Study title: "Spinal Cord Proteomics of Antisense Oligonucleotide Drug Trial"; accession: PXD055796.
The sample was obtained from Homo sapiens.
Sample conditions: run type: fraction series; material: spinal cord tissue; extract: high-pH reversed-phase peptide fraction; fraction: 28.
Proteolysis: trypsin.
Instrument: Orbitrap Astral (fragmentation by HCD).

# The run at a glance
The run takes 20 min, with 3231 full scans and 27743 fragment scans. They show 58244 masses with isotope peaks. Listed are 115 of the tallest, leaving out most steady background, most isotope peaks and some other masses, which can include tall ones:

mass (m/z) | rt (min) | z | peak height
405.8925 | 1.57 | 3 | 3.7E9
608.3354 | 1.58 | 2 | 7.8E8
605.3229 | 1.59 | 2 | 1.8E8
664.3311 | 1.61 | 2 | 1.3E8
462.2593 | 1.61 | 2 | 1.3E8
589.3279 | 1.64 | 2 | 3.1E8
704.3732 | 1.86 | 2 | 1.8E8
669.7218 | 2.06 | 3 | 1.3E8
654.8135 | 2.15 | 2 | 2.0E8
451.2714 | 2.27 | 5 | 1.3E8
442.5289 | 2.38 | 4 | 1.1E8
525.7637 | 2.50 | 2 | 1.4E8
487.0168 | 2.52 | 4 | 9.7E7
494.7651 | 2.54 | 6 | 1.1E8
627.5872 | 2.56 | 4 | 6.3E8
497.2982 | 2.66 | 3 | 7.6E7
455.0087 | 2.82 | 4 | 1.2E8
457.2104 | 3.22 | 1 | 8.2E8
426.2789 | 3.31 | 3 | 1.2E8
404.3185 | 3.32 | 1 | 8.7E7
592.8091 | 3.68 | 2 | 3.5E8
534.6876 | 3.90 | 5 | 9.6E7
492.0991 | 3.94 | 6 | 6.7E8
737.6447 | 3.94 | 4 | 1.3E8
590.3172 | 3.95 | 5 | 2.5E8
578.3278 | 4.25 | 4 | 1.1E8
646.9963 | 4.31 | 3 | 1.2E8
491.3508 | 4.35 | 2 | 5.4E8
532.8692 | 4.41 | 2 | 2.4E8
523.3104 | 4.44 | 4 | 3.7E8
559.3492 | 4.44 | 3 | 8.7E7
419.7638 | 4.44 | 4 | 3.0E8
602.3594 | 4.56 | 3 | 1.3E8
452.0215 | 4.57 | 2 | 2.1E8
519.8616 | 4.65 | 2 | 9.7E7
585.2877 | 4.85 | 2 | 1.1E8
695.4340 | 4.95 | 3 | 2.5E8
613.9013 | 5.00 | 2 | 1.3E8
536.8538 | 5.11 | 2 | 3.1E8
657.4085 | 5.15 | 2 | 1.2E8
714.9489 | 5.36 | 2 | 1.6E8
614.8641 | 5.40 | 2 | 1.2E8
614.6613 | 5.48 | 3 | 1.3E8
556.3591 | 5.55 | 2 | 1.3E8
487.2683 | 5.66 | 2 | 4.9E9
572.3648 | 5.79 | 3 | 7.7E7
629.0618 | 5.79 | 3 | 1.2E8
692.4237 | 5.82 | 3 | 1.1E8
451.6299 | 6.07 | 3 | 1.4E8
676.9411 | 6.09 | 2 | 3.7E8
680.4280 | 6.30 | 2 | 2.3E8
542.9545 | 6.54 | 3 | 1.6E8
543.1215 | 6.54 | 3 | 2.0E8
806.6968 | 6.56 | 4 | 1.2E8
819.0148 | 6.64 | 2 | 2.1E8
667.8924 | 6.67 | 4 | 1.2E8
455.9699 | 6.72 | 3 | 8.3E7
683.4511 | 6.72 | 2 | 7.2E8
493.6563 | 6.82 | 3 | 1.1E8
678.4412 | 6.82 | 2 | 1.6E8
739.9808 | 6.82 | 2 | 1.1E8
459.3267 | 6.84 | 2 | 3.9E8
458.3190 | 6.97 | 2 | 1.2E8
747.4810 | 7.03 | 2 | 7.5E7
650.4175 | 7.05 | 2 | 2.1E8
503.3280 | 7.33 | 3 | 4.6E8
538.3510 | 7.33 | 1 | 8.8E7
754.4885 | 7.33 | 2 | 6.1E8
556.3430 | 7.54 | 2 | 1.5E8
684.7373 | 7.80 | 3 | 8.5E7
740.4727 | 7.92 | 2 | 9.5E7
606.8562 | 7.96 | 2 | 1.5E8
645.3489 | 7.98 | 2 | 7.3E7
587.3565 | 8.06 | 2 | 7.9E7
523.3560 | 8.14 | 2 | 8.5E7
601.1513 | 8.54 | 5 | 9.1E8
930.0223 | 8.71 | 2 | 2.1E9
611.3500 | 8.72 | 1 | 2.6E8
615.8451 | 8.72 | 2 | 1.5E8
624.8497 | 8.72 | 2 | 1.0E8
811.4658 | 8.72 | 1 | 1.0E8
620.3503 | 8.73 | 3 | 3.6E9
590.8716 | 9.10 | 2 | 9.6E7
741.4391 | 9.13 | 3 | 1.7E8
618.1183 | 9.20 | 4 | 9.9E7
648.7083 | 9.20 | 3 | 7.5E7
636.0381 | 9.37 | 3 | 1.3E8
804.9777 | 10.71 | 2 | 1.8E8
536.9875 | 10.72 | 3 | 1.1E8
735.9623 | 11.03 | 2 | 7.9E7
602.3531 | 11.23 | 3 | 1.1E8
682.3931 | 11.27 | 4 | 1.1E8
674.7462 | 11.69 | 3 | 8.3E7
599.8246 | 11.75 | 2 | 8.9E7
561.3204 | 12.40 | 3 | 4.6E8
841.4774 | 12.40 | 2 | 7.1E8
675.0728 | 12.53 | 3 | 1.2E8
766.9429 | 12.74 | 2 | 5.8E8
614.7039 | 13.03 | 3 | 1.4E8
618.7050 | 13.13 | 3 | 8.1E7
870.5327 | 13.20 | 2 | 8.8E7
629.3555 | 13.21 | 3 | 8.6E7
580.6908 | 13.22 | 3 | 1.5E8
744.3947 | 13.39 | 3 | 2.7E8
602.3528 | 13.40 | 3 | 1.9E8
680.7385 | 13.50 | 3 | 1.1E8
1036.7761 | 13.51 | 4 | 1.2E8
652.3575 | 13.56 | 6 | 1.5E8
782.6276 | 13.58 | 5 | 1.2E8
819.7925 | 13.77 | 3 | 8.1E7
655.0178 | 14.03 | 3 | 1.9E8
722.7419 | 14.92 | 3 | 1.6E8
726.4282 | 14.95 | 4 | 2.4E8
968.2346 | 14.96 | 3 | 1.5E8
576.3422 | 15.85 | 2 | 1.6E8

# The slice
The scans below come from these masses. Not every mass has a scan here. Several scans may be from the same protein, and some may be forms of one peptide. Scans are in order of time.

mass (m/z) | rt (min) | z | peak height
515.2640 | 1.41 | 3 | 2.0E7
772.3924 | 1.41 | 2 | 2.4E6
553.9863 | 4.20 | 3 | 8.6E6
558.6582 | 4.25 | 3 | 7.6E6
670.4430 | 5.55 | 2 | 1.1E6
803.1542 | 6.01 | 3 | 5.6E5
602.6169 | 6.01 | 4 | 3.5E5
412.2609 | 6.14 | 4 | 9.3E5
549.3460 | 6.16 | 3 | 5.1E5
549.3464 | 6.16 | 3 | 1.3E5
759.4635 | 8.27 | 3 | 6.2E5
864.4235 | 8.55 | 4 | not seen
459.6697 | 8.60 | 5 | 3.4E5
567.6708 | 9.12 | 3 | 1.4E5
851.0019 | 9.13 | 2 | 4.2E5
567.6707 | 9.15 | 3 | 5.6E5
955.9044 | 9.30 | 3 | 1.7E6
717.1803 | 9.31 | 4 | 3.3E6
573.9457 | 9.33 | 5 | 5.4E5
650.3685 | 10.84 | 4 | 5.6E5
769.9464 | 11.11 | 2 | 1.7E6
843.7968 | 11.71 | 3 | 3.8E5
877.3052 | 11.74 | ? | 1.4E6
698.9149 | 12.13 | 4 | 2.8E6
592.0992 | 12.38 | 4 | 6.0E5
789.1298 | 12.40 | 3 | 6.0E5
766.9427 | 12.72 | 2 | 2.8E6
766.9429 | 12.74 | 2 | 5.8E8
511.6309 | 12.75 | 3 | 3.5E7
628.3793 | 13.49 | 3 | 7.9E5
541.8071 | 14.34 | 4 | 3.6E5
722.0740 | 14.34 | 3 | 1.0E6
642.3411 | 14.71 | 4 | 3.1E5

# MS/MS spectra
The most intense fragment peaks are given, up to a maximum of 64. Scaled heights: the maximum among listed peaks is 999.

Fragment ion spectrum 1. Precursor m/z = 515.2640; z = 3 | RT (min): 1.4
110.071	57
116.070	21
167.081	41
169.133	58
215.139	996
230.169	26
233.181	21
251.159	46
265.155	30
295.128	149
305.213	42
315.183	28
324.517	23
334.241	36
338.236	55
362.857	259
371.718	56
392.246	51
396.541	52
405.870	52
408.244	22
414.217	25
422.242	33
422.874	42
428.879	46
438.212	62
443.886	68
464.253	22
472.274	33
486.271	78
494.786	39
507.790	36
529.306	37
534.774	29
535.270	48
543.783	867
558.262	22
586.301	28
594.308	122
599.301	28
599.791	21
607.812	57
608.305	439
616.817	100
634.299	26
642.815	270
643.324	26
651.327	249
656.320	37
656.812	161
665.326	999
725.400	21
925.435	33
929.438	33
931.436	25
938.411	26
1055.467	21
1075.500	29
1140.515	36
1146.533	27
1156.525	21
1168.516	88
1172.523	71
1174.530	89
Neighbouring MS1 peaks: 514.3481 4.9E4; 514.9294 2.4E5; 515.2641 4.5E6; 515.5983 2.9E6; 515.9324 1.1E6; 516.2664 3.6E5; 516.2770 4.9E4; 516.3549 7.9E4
Interpretation: [+304.2071]-SHGRTQDENPV (99%)
Marked peaks: 110.071 = imm H; 215.139 = y2+; 265.155 = b2++; 305.213 = whole tag; 371.718 = b4++; 392.246 = b1+; 422.242 = b5++; 486.271 = b6++; 529.306 = b2+; 534.774 = b7-H2O++; 535.270 = b7-NH3++; 543.783 = b7++; 599.301 = b8-H2O++; 599.791 = b8-NH3++; 608.305 = b8++; 656.320 = b9-H2O++; 656.812 = b9-NH3++; 665.326 = b9++; 725.400 = b4-NH3+

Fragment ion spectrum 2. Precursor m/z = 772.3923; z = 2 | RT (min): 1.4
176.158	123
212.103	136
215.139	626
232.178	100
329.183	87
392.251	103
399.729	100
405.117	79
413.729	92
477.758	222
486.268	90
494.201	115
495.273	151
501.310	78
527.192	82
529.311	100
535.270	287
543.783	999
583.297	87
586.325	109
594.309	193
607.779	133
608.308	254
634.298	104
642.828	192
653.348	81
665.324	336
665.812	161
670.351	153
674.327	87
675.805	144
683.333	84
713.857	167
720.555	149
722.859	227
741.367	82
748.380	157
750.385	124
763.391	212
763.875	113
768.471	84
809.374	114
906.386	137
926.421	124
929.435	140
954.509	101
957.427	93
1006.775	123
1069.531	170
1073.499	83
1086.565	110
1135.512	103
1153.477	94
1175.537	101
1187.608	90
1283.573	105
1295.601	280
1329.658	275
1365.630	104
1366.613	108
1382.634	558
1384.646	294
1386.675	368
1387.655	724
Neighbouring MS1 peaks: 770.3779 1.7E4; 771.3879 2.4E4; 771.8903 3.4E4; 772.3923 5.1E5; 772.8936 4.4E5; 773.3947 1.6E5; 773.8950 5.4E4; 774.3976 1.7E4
Same neutral mass as scan 1, in a different charge state and at about the same time. The peaks in common include that scan's b1+, b2+, b6++, b7++, b8++, b9++ and y2+.
Interpretation: [+304.2071]-SHGRTQDENPV (99%)
Marked peaks: 212.103 = internal-NP; 215.139 = y2+; 329.183 = y3+; 392.251 = b1+; 413.729 = b5-NH3++; 477.758 = b6-NH3++; 486.268 = b6++; 501.310 = a2+; 529.311 = b2+; 535.270 = b7-NH3++; 543.783 = b7++; 586.325 = b3+; 608.308 = b8++; 665.324 = b9++; 713.857 = b10++; 763.391 = prec-H2O++; 763.875 = prec-NH3++; 954.509 = b6-NH3+; 1069.531 = b7-NH3+; 1086.565 = b7+; 1135.512 = y10-NH3+; 1329.658 = b9+

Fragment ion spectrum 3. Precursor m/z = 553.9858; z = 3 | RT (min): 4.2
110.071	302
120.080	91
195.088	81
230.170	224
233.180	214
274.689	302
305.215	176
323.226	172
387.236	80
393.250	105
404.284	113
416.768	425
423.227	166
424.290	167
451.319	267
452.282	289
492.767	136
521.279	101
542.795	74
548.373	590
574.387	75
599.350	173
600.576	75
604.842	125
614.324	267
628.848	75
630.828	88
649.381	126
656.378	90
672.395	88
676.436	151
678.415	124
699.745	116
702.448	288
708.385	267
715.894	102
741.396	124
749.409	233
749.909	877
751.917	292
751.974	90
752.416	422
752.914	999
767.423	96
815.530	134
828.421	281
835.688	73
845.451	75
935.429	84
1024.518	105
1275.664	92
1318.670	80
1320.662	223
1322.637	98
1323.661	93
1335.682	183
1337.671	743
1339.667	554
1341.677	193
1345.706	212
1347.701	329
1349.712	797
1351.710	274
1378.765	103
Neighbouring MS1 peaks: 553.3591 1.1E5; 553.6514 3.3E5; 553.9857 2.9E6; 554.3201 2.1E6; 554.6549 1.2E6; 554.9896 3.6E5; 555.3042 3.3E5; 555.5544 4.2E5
Interpretation: [+304.2071]-FFGGDRGAPK[+304.2071] (99%)
Marked peaks: 120.080 = imm F; 274.689 = y2++; 305.215 = whole tag; 416.768 = y5++; 424.290 = a1+; 451.319 = y1+; 452.282 = b1+; 492.767 = b6++; 521.279 = b7++; 548.373 = y2+; 599.350 = b2+; 604.842 = y9++; 656.378 = b3+; 676.436 = y4+; 828.421 = b5+; 1024.518 = b7-NH3+

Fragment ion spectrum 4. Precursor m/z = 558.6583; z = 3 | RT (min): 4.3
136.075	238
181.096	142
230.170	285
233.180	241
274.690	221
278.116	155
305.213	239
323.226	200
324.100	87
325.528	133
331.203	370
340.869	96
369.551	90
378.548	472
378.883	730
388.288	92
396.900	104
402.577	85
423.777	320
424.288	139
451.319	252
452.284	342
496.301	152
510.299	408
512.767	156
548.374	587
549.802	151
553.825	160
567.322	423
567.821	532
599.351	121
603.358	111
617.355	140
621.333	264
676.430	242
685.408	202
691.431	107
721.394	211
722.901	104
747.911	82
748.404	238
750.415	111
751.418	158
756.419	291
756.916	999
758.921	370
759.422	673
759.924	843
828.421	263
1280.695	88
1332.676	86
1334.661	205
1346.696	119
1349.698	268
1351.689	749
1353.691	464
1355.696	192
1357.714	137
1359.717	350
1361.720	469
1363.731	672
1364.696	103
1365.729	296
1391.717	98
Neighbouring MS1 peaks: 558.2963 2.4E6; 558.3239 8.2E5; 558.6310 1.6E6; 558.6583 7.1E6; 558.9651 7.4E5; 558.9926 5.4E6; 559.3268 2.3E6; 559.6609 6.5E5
Interpretation: [+304.2071]-FFGGDR[+14.0157]GAPK[+304.2071] (40%)
Marked peaks: 274.690 = y2++; 305.213 = whole tag; 423.777 = y5++; 424.288 = a1+; 451.319 = y1+; 452.284 = b1+; 548.374 = y2+; 599.351 = b2+; 676.430 = y4+; 828.421 = b5+

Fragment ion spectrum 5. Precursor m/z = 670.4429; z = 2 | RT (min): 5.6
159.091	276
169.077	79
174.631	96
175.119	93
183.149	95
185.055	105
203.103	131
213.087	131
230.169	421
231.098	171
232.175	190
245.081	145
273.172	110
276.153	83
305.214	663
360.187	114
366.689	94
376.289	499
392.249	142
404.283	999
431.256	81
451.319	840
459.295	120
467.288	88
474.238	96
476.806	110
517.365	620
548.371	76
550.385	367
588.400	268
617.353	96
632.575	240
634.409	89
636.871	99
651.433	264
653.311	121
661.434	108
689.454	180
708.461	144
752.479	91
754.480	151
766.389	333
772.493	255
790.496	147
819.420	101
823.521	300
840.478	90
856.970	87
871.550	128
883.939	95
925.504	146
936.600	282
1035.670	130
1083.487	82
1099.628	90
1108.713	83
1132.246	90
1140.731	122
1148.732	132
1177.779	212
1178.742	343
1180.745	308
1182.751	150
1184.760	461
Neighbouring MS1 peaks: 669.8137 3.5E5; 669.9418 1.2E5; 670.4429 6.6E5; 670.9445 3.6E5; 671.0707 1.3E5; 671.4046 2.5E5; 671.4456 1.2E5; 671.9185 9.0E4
Interpretation: [+304.2071]-VLATTVK[+304.2071] (99%)
Marked peaks: 203.103 = internal-TT; 305.214 = whole tag; 376.289 = a1+; 404.283 = b1+; 451.319 = y1+; 517.365 = b2+; 550.385 = y2+; 588.400 = b3+; 634.409 = y3-NH3+; 651.433 = y3+; 661.434 = prec-H2O++; 689.454 = b4+; 752.479 = y4+; 772.493 = b5-H2O+; 790.496 = b5+; 823.521 = y5+; 871.550 = b6-H2O+; 936.600 = y6+

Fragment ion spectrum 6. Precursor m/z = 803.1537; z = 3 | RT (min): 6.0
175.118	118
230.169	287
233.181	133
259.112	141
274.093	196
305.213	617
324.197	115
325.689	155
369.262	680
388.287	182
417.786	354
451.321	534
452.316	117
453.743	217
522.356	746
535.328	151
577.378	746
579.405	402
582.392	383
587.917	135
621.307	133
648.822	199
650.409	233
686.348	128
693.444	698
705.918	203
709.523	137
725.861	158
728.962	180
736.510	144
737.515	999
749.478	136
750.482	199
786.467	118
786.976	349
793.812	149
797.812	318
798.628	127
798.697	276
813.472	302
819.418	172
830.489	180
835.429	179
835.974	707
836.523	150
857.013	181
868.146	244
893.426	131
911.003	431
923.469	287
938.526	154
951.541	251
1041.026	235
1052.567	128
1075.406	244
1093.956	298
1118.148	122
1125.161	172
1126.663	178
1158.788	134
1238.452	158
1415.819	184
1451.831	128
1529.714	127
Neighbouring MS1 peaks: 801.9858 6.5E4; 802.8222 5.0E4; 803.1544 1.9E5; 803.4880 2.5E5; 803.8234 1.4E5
Interpretation: [+304.2071]-K[+304.2071]PPLLNNADSVQAK[+304.2071] (99%)
Marked peaks: 305.213 = whole tag; 369.262 = b1++; 417.786 = b2++; 451.321 = y1+; 522.356 = y2+; 579.405 = b5++; 650.409 = y3+; 693.444 = b7++; 709.523 = a1+; 728.962 = b8++; 737.515 = b1+; 749.478 = y4+; 786.467 = b9++; 835.974 = y13++; 836.523 = y5+; 951.541 = y6+

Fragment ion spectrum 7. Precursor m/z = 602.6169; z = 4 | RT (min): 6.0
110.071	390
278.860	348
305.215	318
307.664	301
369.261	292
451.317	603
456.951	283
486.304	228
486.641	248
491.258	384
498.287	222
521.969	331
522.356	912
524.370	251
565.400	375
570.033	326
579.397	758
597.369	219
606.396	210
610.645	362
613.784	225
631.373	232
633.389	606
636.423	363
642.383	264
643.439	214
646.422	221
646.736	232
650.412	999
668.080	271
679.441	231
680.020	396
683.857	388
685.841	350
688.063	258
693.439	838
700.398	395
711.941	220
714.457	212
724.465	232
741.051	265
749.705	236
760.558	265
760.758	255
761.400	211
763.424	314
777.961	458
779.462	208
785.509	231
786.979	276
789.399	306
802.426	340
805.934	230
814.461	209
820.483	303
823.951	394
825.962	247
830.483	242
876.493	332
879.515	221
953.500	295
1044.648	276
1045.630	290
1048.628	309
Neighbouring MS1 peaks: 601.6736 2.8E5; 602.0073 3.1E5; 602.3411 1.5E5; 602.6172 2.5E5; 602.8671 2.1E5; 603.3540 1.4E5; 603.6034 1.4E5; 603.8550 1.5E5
The same neutral mass as scan 6, at another charge and at about the same time. The peaks in common include scan 6's b1++, b5++, b7++, y1+, y2+ and y3+.
Interpretation: [+304.2071]-K[+304.2071]PPLLNNADSVQAK[+304.2071] (99%)
Marked peaks: 305.215 = whole tag; 369.261 = b1++; 451.317 = y1+; 522.356 = y2+; 579.397 = b5++; 633.389 = y3-NH3+; 636.423 = b6++; 650.412 = y3+; 693.439 = b7++; 777.961 = b9-NH3++; 879.515 = b11++

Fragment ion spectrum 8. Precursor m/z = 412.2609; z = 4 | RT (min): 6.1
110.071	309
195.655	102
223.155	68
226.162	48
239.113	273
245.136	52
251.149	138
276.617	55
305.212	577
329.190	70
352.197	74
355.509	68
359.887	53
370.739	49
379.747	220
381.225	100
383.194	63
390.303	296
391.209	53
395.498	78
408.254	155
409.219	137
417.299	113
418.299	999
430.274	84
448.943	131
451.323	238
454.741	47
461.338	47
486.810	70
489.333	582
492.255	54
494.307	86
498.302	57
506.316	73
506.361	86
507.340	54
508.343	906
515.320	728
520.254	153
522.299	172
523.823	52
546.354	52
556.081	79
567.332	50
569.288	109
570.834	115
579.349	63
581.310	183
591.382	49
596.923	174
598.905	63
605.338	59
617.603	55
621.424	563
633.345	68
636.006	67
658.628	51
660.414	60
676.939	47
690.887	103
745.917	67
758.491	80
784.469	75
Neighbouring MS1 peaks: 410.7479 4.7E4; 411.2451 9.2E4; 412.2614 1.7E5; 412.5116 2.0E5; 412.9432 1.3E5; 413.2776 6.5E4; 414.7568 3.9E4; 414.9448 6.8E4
Interpretation: [+304.2071]-LAQGLTHLGK[+304.2071] (99%)
Marked peaks: 110.071 = imm H; 223.155 = internal-HL-CO; 226.162 = y1++; 239.113 = internal-TH; 251.149 = internal-HL; 305.212 = whole tag; 352.197 = internal-LTH; 379.747 = y4++; 390.303 = a1+; 409.219 = internal-GLTH; 418.299 = b1+; 430.274 = y5++; 451.323 = y1+; 461.338 = a2+; 486.810 = y6++; 489.333 = b2+; 506.316 = y7-H2O++; 508.343 = y2+; 515.320 = y7++; 570.834 = y8-NH3++; 579.349 = y8++; 621.424 = y3+; 758.491 = y4+

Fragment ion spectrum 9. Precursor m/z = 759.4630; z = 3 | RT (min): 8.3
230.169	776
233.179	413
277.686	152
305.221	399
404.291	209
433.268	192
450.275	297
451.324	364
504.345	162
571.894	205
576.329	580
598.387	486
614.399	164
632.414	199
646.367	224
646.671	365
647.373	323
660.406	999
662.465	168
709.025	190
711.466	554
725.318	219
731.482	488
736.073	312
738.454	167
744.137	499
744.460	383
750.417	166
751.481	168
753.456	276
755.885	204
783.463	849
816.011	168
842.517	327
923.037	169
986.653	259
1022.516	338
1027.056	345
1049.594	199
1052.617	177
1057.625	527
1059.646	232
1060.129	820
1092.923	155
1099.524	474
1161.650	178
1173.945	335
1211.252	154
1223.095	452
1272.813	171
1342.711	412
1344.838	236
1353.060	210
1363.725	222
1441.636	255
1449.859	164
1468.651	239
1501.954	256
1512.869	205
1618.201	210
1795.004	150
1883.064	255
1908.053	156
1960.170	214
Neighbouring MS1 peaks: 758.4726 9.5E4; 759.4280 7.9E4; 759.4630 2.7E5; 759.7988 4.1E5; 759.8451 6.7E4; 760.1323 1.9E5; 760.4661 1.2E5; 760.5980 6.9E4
Interpretation: [+304.2071]-GVDAQGTLSK[+304.2071]IFK[+304.2071] (99%)
Marked peaks: 451.324 = y1+; 576.329 = b3+; 598.387 = y2+; 647.373 = b4+; 711.466 = y3+; 751.481 = y8++; 753.456 = prec-H2O+++; 783.463 = b10++; 842.517 = y10-NH3++; 1501.954 = y8+

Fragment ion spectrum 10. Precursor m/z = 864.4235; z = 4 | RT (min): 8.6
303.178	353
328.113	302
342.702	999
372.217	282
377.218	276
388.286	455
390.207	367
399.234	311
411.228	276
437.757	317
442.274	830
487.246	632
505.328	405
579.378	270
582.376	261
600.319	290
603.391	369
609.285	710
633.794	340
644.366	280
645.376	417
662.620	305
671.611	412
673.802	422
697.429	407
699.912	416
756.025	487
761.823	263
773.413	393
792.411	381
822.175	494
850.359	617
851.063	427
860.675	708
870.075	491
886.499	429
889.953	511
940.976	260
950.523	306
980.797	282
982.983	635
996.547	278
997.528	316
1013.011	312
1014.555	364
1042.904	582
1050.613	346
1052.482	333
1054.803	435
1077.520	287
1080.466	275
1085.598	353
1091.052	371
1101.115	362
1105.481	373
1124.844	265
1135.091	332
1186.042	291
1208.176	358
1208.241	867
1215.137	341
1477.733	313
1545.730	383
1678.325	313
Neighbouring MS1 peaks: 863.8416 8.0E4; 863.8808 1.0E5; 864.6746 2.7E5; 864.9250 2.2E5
Interpretation: [+304.2071]-HLESSDEDEK[+304.2071]MDEESAQIEEVLQR (99%)
Marked peaks: 303.178 = y2+; 342.702 = b3++; 377.218 = b4-H2O++; 399.234 = y3-NH3+; 442.274 = b1+; 487.246 = b6++; 609.285 = b8++; 644.366 = y5+; 673.802 = b9++; 773.413 = y6+; 886.499 = y7+; 889.953 = b10++; 980.797 = b20+++; 996.547 = y8-H2O+; 997.528 = y8-NH3+; 1014.555 = y8+; 1077.520 = b13++; 1085.598 = y9+; 1545.730 = y13+

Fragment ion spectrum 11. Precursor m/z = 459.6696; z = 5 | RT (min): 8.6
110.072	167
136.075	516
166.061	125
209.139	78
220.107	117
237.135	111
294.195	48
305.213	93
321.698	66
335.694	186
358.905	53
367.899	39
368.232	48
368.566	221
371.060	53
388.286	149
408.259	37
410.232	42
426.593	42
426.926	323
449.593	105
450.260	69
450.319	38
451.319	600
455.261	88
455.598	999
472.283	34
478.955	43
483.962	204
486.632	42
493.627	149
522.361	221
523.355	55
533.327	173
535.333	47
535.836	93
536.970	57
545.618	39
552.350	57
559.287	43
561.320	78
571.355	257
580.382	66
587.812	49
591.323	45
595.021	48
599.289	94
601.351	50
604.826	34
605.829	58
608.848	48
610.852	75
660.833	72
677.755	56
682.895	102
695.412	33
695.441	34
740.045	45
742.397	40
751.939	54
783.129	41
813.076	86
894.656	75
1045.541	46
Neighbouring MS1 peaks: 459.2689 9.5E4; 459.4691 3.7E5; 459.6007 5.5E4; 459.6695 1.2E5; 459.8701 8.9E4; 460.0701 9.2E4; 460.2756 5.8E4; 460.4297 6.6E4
Interpretation: [+304.2071]-LDHK[+304.2071]FDLMYAK[+304.2071] picked at isotope +1 (98%)
Marked peaks: 110.072 = imm H; 136.075 = imm Y; 305.213 = whole tag; 335.694 = b3++; 368.232 = b4+++; 368.566 = b4+++ 13C; 451.319 = y1+; 455.598 = b6+++; 522.361 = y2+; 533.327 = b2+; 536.970 = b8+++; 587.812 = y7-NH3++; 591.323 = b9+++; 682.895 = b6++

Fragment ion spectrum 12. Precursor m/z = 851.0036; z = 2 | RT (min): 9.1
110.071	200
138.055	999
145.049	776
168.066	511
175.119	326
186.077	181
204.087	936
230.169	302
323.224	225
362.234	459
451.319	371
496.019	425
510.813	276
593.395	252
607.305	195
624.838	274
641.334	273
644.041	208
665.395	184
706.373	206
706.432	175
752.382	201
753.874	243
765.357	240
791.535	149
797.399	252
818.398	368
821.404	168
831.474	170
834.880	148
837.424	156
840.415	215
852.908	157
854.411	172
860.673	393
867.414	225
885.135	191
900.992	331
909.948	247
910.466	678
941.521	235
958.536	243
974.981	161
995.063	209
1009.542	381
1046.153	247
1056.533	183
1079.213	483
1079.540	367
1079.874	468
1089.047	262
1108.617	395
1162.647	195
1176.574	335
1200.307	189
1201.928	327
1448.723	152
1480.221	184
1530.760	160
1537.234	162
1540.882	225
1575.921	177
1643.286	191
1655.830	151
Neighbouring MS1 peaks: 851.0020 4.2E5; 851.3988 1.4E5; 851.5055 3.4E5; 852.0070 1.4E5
Interpretation: [+304.2071]-GFC[+57.0215]QLVVAAK[+304.2071] (99%)
Marked peaks: 362.234 = b1+; 451.319 = y1+; 593.395 = y3+; 641.334 = a3+; 791.535 = y5+; 797.399 = b4+; 910.466 = b5+; 1009.542 = b6+; 1108.617 = b7+; 1162.647 = b8-NH3+

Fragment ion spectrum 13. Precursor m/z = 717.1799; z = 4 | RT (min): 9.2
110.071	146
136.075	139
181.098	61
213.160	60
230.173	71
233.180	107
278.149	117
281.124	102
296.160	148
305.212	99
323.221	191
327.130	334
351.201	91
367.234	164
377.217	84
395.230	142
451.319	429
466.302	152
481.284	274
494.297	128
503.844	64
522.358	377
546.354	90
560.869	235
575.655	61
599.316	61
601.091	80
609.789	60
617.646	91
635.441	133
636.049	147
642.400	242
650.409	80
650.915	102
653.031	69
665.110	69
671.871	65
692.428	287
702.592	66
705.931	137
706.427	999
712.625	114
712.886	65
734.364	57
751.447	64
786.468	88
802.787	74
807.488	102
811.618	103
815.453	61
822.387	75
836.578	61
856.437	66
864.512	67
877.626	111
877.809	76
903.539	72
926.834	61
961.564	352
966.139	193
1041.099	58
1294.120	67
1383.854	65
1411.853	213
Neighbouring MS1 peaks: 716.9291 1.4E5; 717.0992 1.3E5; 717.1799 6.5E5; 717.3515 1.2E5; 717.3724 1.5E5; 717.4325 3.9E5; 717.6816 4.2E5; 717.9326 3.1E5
Interpretation: [+304.2071]-K[+304.2071]VGINYQPPTVVPGGDLAK[+304.2071] (99%)
Marked peaks: 136.075 = imm Y; 278.149 = internal-PPT-H2O; 296.160 = internal-PPT; 305.212 = whole tag; 327.130 = internal-PGGD; 395.230 = internal-PPTV; 451.319 = y1+; 481.284 = y7++; 494.297 = internal-PPTVV; 503.844 = b4++; 522.358 = y2+; 560.869 = b5++; 635.441 = y3+; 642.400 = b6++; 706.427 = b7++; 807.488 = y5+; 836.578 = b2+; 864.512 = y6+; 903.539 = b11++; 961.564 = y7+; 1383.854 = a7+; 1411.853 = b7+

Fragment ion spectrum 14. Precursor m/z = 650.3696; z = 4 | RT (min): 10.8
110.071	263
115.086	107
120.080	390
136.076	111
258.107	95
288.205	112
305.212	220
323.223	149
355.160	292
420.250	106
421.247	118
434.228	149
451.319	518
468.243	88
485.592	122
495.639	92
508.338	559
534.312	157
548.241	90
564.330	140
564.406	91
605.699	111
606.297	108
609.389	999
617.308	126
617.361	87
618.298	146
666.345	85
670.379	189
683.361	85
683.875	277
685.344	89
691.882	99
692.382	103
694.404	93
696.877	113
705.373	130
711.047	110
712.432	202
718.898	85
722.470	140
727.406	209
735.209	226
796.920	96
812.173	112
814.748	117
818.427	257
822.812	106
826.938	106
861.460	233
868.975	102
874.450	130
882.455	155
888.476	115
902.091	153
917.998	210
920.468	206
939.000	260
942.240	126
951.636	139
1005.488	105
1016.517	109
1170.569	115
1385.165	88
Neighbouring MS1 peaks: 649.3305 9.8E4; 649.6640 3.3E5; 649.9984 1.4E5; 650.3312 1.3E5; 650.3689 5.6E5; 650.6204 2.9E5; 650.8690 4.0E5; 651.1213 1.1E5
Interpretation: [+304.2071]-TGTYRQ[+0.9840]LFHPEQLITGK[+304.2071] (85%); [+304.2071]-TGTYR[+0.9840]QLFHPEQLITGK[+304.2071] (10%)
Same sequence; the site is what is uncertain.
Marked peaks for the leading candidate: 110.071 = imm H; 120.080 = imm F; 136.076 = imm Y; 305.212 = whole tag; 355.160 = internal-PEQ; 451.319 = y1+; 468.243 = internal-PEQL; 508.338 = y2+; 564.330 = b3+; 609.389 = y3+; 705.373 = b9++; 722.470 = y4+; 818.427 = b11++; 882.455 = b12++; 939.000 = b13++

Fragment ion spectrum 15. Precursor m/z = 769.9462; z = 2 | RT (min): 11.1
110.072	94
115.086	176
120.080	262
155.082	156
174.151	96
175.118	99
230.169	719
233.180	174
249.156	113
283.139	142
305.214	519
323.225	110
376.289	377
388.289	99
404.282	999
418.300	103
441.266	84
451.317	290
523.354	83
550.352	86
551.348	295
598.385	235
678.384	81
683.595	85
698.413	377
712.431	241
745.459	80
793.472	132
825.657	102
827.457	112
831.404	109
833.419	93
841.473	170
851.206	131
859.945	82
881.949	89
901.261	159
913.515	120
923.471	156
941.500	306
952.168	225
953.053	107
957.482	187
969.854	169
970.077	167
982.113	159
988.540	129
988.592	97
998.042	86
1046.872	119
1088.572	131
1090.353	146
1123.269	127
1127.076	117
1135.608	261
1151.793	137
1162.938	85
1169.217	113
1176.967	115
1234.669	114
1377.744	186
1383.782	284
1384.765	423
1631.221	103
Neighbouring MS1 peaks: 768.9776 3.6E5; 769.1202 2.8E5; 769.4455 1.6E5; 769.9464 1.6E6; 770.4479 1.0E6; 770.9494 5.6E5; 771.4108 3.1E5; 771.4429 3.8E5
Interpretation: [+304.2071]-VFFENFK[+304.2071] (99%)
Marked peaks: 120.080 = imm F; 305.214 = whole tag; 376.289 = a1+; 404.282 = b1+; 451.317 = y1+; 523.354 = a2+; 551.348 = b2+; 598.385 = y2+; 698.413 = b3+; 712.431 = y3+; 827.457 = b4+; 841.473 = y4+; 941.500 = b5+; 988.540 = y5+; 1088.572 = b6+; 1135.608 = y6+

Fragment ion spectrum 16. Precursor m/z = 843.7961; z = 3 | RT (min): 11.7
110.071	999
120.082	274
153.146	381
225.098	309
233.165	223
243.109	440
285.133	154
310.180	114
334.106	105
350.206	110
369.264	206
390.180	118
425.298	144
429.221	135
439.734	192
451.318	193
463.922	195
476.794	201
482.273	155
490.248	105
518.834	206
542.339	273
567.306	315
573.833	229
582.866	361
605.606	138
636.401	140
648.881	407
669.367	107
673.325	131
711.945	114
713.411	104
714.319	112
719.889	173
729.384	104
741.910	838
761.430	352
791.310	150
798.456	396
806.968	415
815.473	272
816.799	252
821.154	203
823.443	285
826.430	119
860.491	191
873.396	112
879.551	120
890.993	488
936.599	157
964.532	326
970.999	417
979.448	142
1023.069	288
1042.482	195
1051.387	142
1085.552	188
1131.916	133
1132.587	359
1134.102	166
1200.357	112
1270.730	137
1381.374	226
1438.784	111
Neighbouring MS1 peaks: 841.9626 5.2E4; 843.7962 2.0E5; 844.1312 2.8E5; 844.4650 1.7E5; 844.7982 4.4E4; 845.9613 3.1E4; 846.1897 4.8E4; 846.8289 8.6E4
Interpretation: [+304.2071]-K[+304.2071]LADQC[+57.0215]TGLQGFLVFHS (99%)
Marked peaks: 110.071 = imm H; 120.082 = imm F; 225.098 = y2-H2O+; 243.109 = y2+; 369.264 = b1++; 390.180 = y3+; 518.834 = b4++; 582.866 = b5++; 713.411 = b7++; 741.910 = b8++; 798.456 = b9++; 890.993 = b11++; 964.532 = b12++

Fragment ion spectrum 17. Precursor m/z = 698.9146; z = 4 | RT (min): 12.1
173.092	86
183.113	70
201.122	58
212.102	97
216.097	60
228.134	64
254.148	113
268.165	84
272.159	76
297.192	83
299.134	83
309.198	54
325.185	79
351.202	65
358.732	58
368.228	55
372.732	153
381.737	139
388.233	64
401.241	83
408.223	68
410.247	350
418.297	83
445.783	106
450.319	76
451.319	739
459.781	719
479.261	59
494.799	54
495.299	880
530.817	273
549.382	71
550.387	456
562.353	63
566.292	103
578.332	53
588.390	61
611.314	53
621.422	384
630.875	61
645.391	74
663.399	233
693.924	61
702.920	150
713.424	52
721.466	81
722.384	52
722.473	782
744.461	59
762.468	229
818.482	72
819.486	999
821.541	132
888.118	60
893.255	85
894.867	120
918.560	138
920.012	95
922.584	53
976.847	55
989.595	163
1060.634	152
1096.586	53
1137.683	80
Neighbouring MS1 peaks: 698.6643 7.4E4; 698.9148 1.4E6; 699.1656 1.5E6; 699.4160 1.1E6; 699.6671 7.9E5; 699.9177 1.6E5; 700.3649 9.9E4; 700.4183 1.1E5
Interpretation: [+304.2071]-LSGTVGVAAVTAGPGLTNTVTAVK[+304.2071] (99%)
Marked peaks: 173.092 = internal-TA; 183.113 = internal-TV-H2O; 201.122 = internal-TV; 212.102 = internal-GPG; 216.097 = internal-TN; 228.134 = internal-GVA; 254.148 = internal-AVT-H2O; 268.165 = internal-PGL; 272.159 = internal-AVT; 325.185 = internal-GPGL; 418.297 = b1+; 451.319 = y1+; 550.387 = y2+; 562.353 = b3+; 621.422 = y3+; 645.391 = b4-H2O+; 663.399 = b4+; 693.924 = y11-H2O++; 702.920 = y11++; 722.473 = y4+; 744.461 = b5-H2O+; 762.468 = b5+; 819.486 = b6+; 821.541 = y5+; 918.560 = b7+; 922.584 = y6+; 989.595 = b8+; 1060.634 = b9+; 1137.683 = y8+

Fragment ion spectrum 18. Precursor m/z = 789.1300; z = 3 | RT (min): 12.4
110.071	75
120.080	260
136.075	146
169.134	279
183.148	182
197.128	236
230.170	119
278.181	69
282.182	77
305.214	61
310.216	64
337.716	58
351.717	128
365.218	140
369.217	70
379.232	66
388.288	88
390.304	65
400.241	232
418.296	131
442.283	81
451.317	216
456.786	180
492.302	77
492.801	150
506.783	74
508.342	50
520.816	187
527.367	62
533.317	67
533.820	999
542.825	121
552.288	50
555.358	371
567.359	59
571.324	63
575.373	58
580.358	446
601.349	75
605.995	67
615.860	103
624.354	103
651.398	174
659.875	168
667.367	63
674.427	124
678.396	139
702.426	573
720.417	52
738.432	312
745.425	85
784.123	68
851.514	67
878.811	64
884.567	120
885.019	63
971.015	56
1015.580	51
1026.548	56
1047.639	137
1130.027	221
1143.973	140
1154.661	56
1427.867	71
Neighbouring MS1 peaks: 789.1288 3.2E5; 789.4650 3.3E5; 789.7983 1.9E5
Interpretation: [+304.2071]-IHFPLATYAPVISAEK[+304.2071] (99%)
Marked peaks: 110.071 = imm H; 120.080 = imm F; 136.075 = imm Y; 169.134 = internal-PV-CO; 197.128 = internal-PV; 278.181 = b2++; 282.182 = internal-PLA; 305.214 = whole tag; 351.717 = b3++; 390.304 = a1+; 400.241 = b4++; 418.296 = b1+; 451.317 = y1+; 456.786 = b5++; 492.302 = b6++; 527.367 = a2+; 533.820 = b7-H2O++; 542.825 = b7++; 555.358 = b2+; 580.358 = y2+; 624.354 = b8++; 651.398 = y3+; 659.875 = b9++; 674.427 = a3+; 702.426 = b3+; 720.417 = y4-H2O+; 738.432 = y4+; 851.514 = y5+; 1047.639 = y7+

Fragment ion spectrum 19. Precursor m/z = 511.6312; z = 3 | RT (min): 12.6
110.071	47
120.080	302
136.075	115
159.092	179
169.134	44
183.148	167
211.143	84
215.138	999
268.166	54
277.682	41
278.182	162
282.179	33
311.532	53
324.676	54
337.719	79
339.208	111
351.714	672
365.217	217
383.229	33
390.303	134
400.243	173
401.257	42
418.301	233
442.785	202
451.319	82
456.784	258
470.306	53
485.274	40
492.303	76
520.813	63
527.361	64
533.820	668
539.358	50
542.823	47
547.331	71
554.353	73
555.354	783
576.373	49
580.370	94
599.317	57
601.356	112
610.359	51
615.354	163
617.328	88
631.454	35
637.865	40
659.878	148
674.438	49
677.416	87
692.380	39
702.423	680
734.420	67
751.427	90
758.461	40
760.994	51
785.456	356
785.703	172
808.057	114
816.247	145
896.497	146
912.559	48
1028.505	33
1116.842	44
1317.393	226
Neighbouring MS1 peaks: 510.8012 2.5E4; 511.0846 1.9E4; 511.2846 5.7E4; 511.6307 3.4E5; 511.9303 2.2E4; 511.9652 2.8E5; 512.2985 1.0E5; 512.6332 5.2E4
Compared with scan 18, this peptide measures about 832.50 Da lighter. Recurring here: that scan's b2++, b3+, b3++, b4++, b5++, b6++, b7++ and b9++. Shifted by that mass: that scan's y7+ to 215.138 (y2+ here).
Interpretation: [+304.2071]-IHFPLATYAPV (99%)
Marked peaks: 110.071 = imm H; 120.080 = imm F; 136.075 = imm Y; 183.148 = internal-PL-CO; 211.143 = internal-PL; 215.138 = y2+; 268.166 = y3-H2O+; 278.182 = b2++; 282.179 = internal-PLA; 351.714 = b3++; 383.229 = internal-PLAT; 390.303 = a1+; 400.243 = b4++; 418.301 = b1+; 456.784 = b5++; 492.303 = b6++; 527.361 = a2+; 533.820 = b7-H2O++; 542.823 = b7++; 555.354 = b2+; 615.354 = b8-H2O++; 617.328 = internal-PLATYA; 659.878 = b9++; 674.438 = a3+; 702.423 = b3+; 734.420 = y7+; 912.559 = b5+

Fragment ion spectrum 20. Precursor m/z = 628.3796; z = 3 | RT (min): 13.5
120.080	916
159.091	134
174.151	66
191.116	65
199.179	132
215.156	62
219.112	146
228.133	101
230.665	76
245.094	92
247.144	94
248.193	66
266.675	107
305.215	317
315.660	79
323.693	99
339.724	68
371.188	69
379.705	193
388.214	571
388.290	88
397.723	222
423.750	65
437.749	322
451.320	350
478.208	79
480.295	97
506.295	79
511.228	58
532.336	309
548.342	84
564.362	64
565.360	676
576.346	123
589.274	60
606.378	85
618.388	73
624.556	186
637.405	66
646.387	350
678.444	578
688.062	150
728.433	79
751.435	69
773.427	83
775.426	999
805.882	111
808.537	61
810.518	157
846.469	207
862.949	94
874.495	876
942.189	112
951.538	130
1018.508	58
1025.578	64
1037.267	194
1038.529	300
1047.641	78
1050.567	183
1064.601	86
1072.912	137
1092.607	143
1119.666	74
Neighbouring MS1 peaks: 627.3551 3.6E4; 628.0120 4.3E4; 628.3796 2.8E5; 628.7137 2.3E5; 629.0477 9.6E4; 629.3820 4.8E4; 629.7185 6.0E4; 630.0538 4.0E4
Interpretation: [+304.2071]-LNNEVFAILNK[+304.2071] (99%)
Marked peaks: 120.080 = imm F; 191.116 = internal-FA-CO; 219.112 = internal-FA; 228.133 = internal-LN; 247.144 = internal-VF; 305.215 = whole tag; 339.724 = y3++; 451.320 = y1+; 532.336 = b2+; 548.342 = y2-NH3+; 565.360 = y2+; 618.388 = a3+; 646.387 = b3+; 678.444 = y3+; 775.426 = b4+; 874.495 = b5+; 1064.601 = a7+; 1092.607 = b7+

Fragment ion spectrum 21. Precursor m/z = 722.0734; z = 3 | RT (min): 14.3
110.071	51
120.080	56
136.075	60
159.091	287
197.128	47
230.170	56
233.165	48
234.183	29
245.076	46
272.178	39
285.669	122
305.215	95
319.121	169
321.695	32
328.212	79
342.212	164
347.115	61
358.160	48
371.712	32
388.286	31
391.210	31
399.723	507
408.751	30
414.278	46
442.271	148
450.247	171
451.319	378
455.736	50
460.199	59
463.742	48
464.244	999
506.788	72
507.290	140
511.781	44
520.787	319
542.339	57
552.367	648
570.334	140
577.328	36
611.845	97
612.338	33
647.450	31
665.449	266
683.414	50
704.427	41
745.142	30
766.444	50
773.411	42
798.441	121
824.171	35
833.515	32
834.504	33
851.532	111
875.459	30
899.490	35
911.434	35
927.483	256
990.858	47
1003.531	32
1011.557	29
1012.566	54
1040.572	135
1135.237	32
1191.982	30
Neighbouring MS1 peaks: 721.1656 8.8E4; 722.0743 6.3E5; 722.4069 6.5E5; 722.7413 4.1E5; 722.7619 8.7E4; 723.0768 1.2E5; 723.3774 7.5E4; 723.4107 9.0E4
Interpretation: [+304.2071]-HQLDEIIC[+57.0215]WLTK[+304.2071] (99%)
Marked peaks: 110.071 = imm H; 159.091 = imm W; 245.076 = internal-DE; 285.669 = b2++; 305.215 = whole tag; 319.121 = internal-C[+57.0215]W-CO; 342.212 = b3++; 347.115 = internal-C[+57.0215]W; 358.160 = internal-LDE; 391.210 = b4-NH3++; 399.723 = b4++; 414.278 = a1+; 442.271 = b1+; 451.319 = y1+; 455.736 = b5-NH3++; 460.199 = internal-IC[+57.0215]W; 464.244 = b5++; 511.781 = b6-H2O++; 520.787 = b6++; 542.339 = a2+; 552.367 = y2+; 570.334 = b2+; 577.328 = b7++; 647.450 = y3-H2O+; 665.449 = y3+; 683.414 = b3+; 798.441 = b4+; 833.515 = y4-H2O+; 834.504 = y4-NH3+; 851.532 = y4+; 899.490 = a5+; 927.483 = b5+; 1011.557 = y5+; 1012.566 = a6+; 1040.572 = b6+

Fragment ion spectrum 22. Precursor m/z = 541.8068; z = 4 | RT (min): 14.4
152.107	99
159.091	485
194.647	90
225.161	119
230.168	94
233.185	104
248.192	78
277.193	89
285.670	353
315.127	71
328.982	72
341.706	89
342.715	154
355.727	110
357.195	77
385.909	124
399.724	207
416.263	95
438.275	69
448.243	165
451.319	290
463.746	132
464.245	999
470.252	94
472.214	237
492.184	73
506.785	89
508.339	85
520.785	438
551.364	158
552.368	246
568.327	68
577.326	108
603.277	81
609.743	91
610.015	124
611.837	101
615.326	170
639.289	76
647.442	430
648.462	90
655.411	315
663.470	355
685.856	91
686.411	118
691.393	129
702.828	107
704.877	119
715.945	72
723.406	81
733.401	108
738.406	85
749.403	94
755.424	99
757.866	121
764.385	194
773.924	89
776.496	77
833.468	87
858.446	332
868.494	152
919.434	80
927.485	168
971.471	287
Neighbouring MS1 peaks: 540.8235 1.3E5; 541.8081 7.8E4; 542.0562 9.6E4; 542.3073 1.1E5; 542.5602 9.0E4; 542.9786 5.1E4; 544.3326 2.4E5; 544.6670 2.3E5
Same neutral mass as scan 21, in a different charge state and at about the same time. Recurring here: that scan's b2++, b4++, b5+, b5++, b6++, b7++, y1+ and y2+.
Interpretation: [+304.2071]-HQLDEIIC[+57.0215]WLTK[+304.2071] (99%)
Marked peaks: 159.091 = imm W; 285.670 = b2++; 399.724 = b4++; 451.319 = y1+; 464.245 = b5++; 520.785 = b6++; 552.368 = y2+; 568.327 = b7-H2O++; 577.326 = b7++; 647.442 = y3-H2O+; 655.411 = a3+; 927.485 = b5+

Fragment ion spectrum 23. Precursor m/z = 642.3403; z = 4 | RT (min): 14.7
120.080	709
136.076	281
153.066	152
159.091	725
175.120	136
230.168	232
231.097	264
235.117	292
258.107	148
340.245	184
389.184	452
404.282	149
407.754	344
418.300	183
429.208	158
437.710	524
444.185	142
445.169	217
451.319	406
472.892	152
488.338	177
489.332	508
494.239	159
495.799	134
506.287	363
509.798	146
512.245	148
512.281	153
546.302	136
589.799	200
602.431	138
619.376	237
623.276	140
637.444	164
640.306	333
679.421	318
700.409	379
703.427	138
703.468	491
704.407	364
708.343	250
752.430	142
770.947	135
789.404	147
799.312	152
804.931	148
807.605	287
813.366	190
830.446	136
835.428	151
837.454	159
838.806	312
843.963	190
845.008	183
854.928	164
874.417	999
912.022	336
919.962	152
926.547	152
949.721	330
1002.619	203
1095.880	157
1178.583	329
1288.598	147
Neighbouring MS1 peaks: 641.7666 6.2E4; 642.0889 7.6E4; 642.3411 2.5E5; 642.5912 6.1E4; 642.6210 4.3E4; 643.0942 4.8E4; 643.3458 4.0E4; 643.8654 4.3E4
Interpretation: [+304.2071]-LALTEWLQEFGVPHQYSSR picked at isotope +1 (99%)
Marked peaks: 120.080 = imm F; 136.076 = imm Y; 159.091 = imm W; 175.120 = y1+; 389.184 = y6++; 418.300 = b1+; 437.710 = y7++; 489.332 = b2+; 494.239 = y4-H2O+; 512.245 = y4+; 602.431 = b3+; 623.276 = y5-NH3+; 640.306 = y5+; 703.468 = b4+; 874.417 = y7+; 1288.598 = y11-H2O+

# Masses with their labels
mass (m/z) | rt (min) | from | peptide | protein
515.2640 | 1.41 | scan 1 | [+304.2071]-SHGRTQDENPV | MBP
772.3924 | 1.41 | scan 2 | [+304.2071]-SHGRTQDENPV | MBP
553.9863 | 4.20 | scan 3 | [+304.2071]-FFGGDRGAPK[+304.2071] | MBP
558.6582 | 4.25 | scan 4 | [+304.2071]-FFGGDR[+14.0157]GAPK[+304.2071] (only a guess) | MBP, if the peptide is right
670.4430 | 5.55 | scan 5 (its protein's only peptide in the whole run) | [+304.2071]-VLATTVK[+304.2071] | ITPR2 (rests on one peptide)
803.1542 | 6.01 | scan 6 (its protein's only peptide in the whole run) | [+304.2071]-K[+304.2071]PPLLNNADSVQAK[+304.2071] | PARP1 (rests on one peptide)
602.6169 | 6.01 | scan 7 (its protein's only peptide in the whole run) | [+304.2071]-K[+304.2071]PPLLNNADSVQAK[+304.2071] | PARP1 (rests on one peptide)
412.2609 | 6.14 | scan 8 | [+304.2071]-LAQGLTHLGK[+304.2071] | PSMD2
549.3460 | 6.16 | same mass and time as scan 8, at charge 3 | [+304.2071]-LAQGLTHLGK[+304.2071] | PSMD2
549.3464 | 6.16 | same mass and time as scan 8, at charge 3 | [+304.2071]-LAQGLTHLGK[+304.2071] | PSMD2
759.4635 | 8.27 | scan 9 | [+304.2071]-GVDAQGTLSK[+304.2071]IFK[+304.2071] | MBP
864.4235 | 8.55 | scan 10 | [+304.2071]-HLESSDEDEK[+304.2071]MDEESAQIEEVLQR | UTRN
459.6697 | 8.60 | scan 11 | [+304.2071]-LDHK[+304.2071]FDLMYAK[+304.2071] picked at isotope +1 | TUBA1B (or a close relative)
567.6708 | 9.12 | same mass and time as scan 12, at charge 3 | [+304.2071]-GFC[+57.0215]QLVVAAK[+304.2071] | SLC12A6
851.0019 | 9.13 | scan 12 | [+304.2071]-GFC[+57.0215]QLVVAAK[+304.2071] | SLC12A6
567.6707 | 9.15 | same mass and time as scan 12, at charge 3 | [+304.2071]-GFC[+57.0215]QLVVAAK[+304.2071] | SLC12A6
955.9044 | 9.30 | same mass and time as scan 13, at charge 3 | [+304.2071]-K[+304.2071]VGINYQPPTVVPGGDLAK[+304.2071] | TUBA1B (or a close relative)
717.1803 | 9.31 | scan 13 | [+304.2071]-K[+304.2071]VGINYQPPTVVPGGDLAK[+304.2071] | TUBA1B (or a close relative)
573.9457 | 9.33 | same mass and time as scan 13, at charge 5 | [+304.2071]-K[+304.2071]VGINYQPPTVVPGGDLAK[+304.2071] | TUBA1B (or a close relative)
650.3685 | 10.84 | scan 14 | [+304.2071]-TGTYRQ[+0.9840]LFHPEQLITGK[+304.2071] (site uncertain) | TUBA1B (or a close relative)
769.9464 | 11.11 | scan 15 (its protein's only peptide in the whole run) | [+304.2071]-VFFENFK[+304.2071] | PRX (rests on one peptide)
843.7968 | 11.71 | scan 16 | [+304.2071]-K[+304.2071]LADQC[+57.0215]TGLQGFLVFHS | TUBA1B (or a close relative)
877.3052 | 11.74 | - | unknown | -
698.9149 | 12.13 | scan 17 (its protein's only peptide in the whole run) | [+304.2071]-LSGTVGVAAVTAGPGLTNTVTAVK[+304.2071] | ILVBL (rests on one peptide)
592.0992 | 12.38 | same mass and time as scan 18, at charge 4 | [+304.2071]-IHFPLATYAPVISAEK[+304.2071] | TUBA1B (or a close relative)
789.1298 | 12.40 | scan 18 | [+304.2071]-IHFPLATYAPVISAEK[+304.2071] | TUBA1B (or a close relative)
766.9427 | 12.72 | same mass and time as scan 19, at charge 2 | [+304.2071]-IHFPLATYAPV | TUBA1B (or a close relative)
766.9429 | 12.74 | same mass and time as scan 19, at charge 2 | [+304.2071]-IHFPLATYAPV | TUBA1B (or a close relative)
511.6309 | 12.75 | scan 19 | [+304.2071]-IHFPLATYAPV | TUBA1B (or a close relative)
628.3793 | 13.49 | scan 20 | [+304.2071]-LNNEVFAILNK[+304.2071] | CYFIP2
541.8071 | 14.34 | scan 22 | [+304.2071]-HQLDEIIC[+57.0215]WLTK[+304.2071] | UTRN
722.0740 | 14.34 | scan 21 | [+304.2071]-HQLDEIIC[+57.0215]WLTK[+304.2071] | UTRN
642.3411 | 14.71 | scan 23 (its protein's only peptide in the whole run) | [+304.2071]-LALTEWLQEFGVPHQYSSR picked at isotope +1 | OGA (rests on one peptide)

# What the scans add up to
- Scans 1, 2, 3 and 9: 3 peptides of Myelin basic protein (MBP, P02686). These scans cover residues 178-187, 210-220 and 277-289 of its 304 residues. Scan 4 may belong here too.
- Scans 10, 21 and 22: 2 peptides of Utrophin (UTRN, P46939). These scans cover residues 1792-1815 and 2091-2102 of its 3433 residues.
- Scans 11, 13, 14, 16, 18 and 19: 6 peptides of Tubulin alpha-1B chain (TUBA1B, P68363). These scans cover residues 80-96, 124-140, 265-280, 352-370 and 391-401 of its 451 residues. Each could also come from a close relative.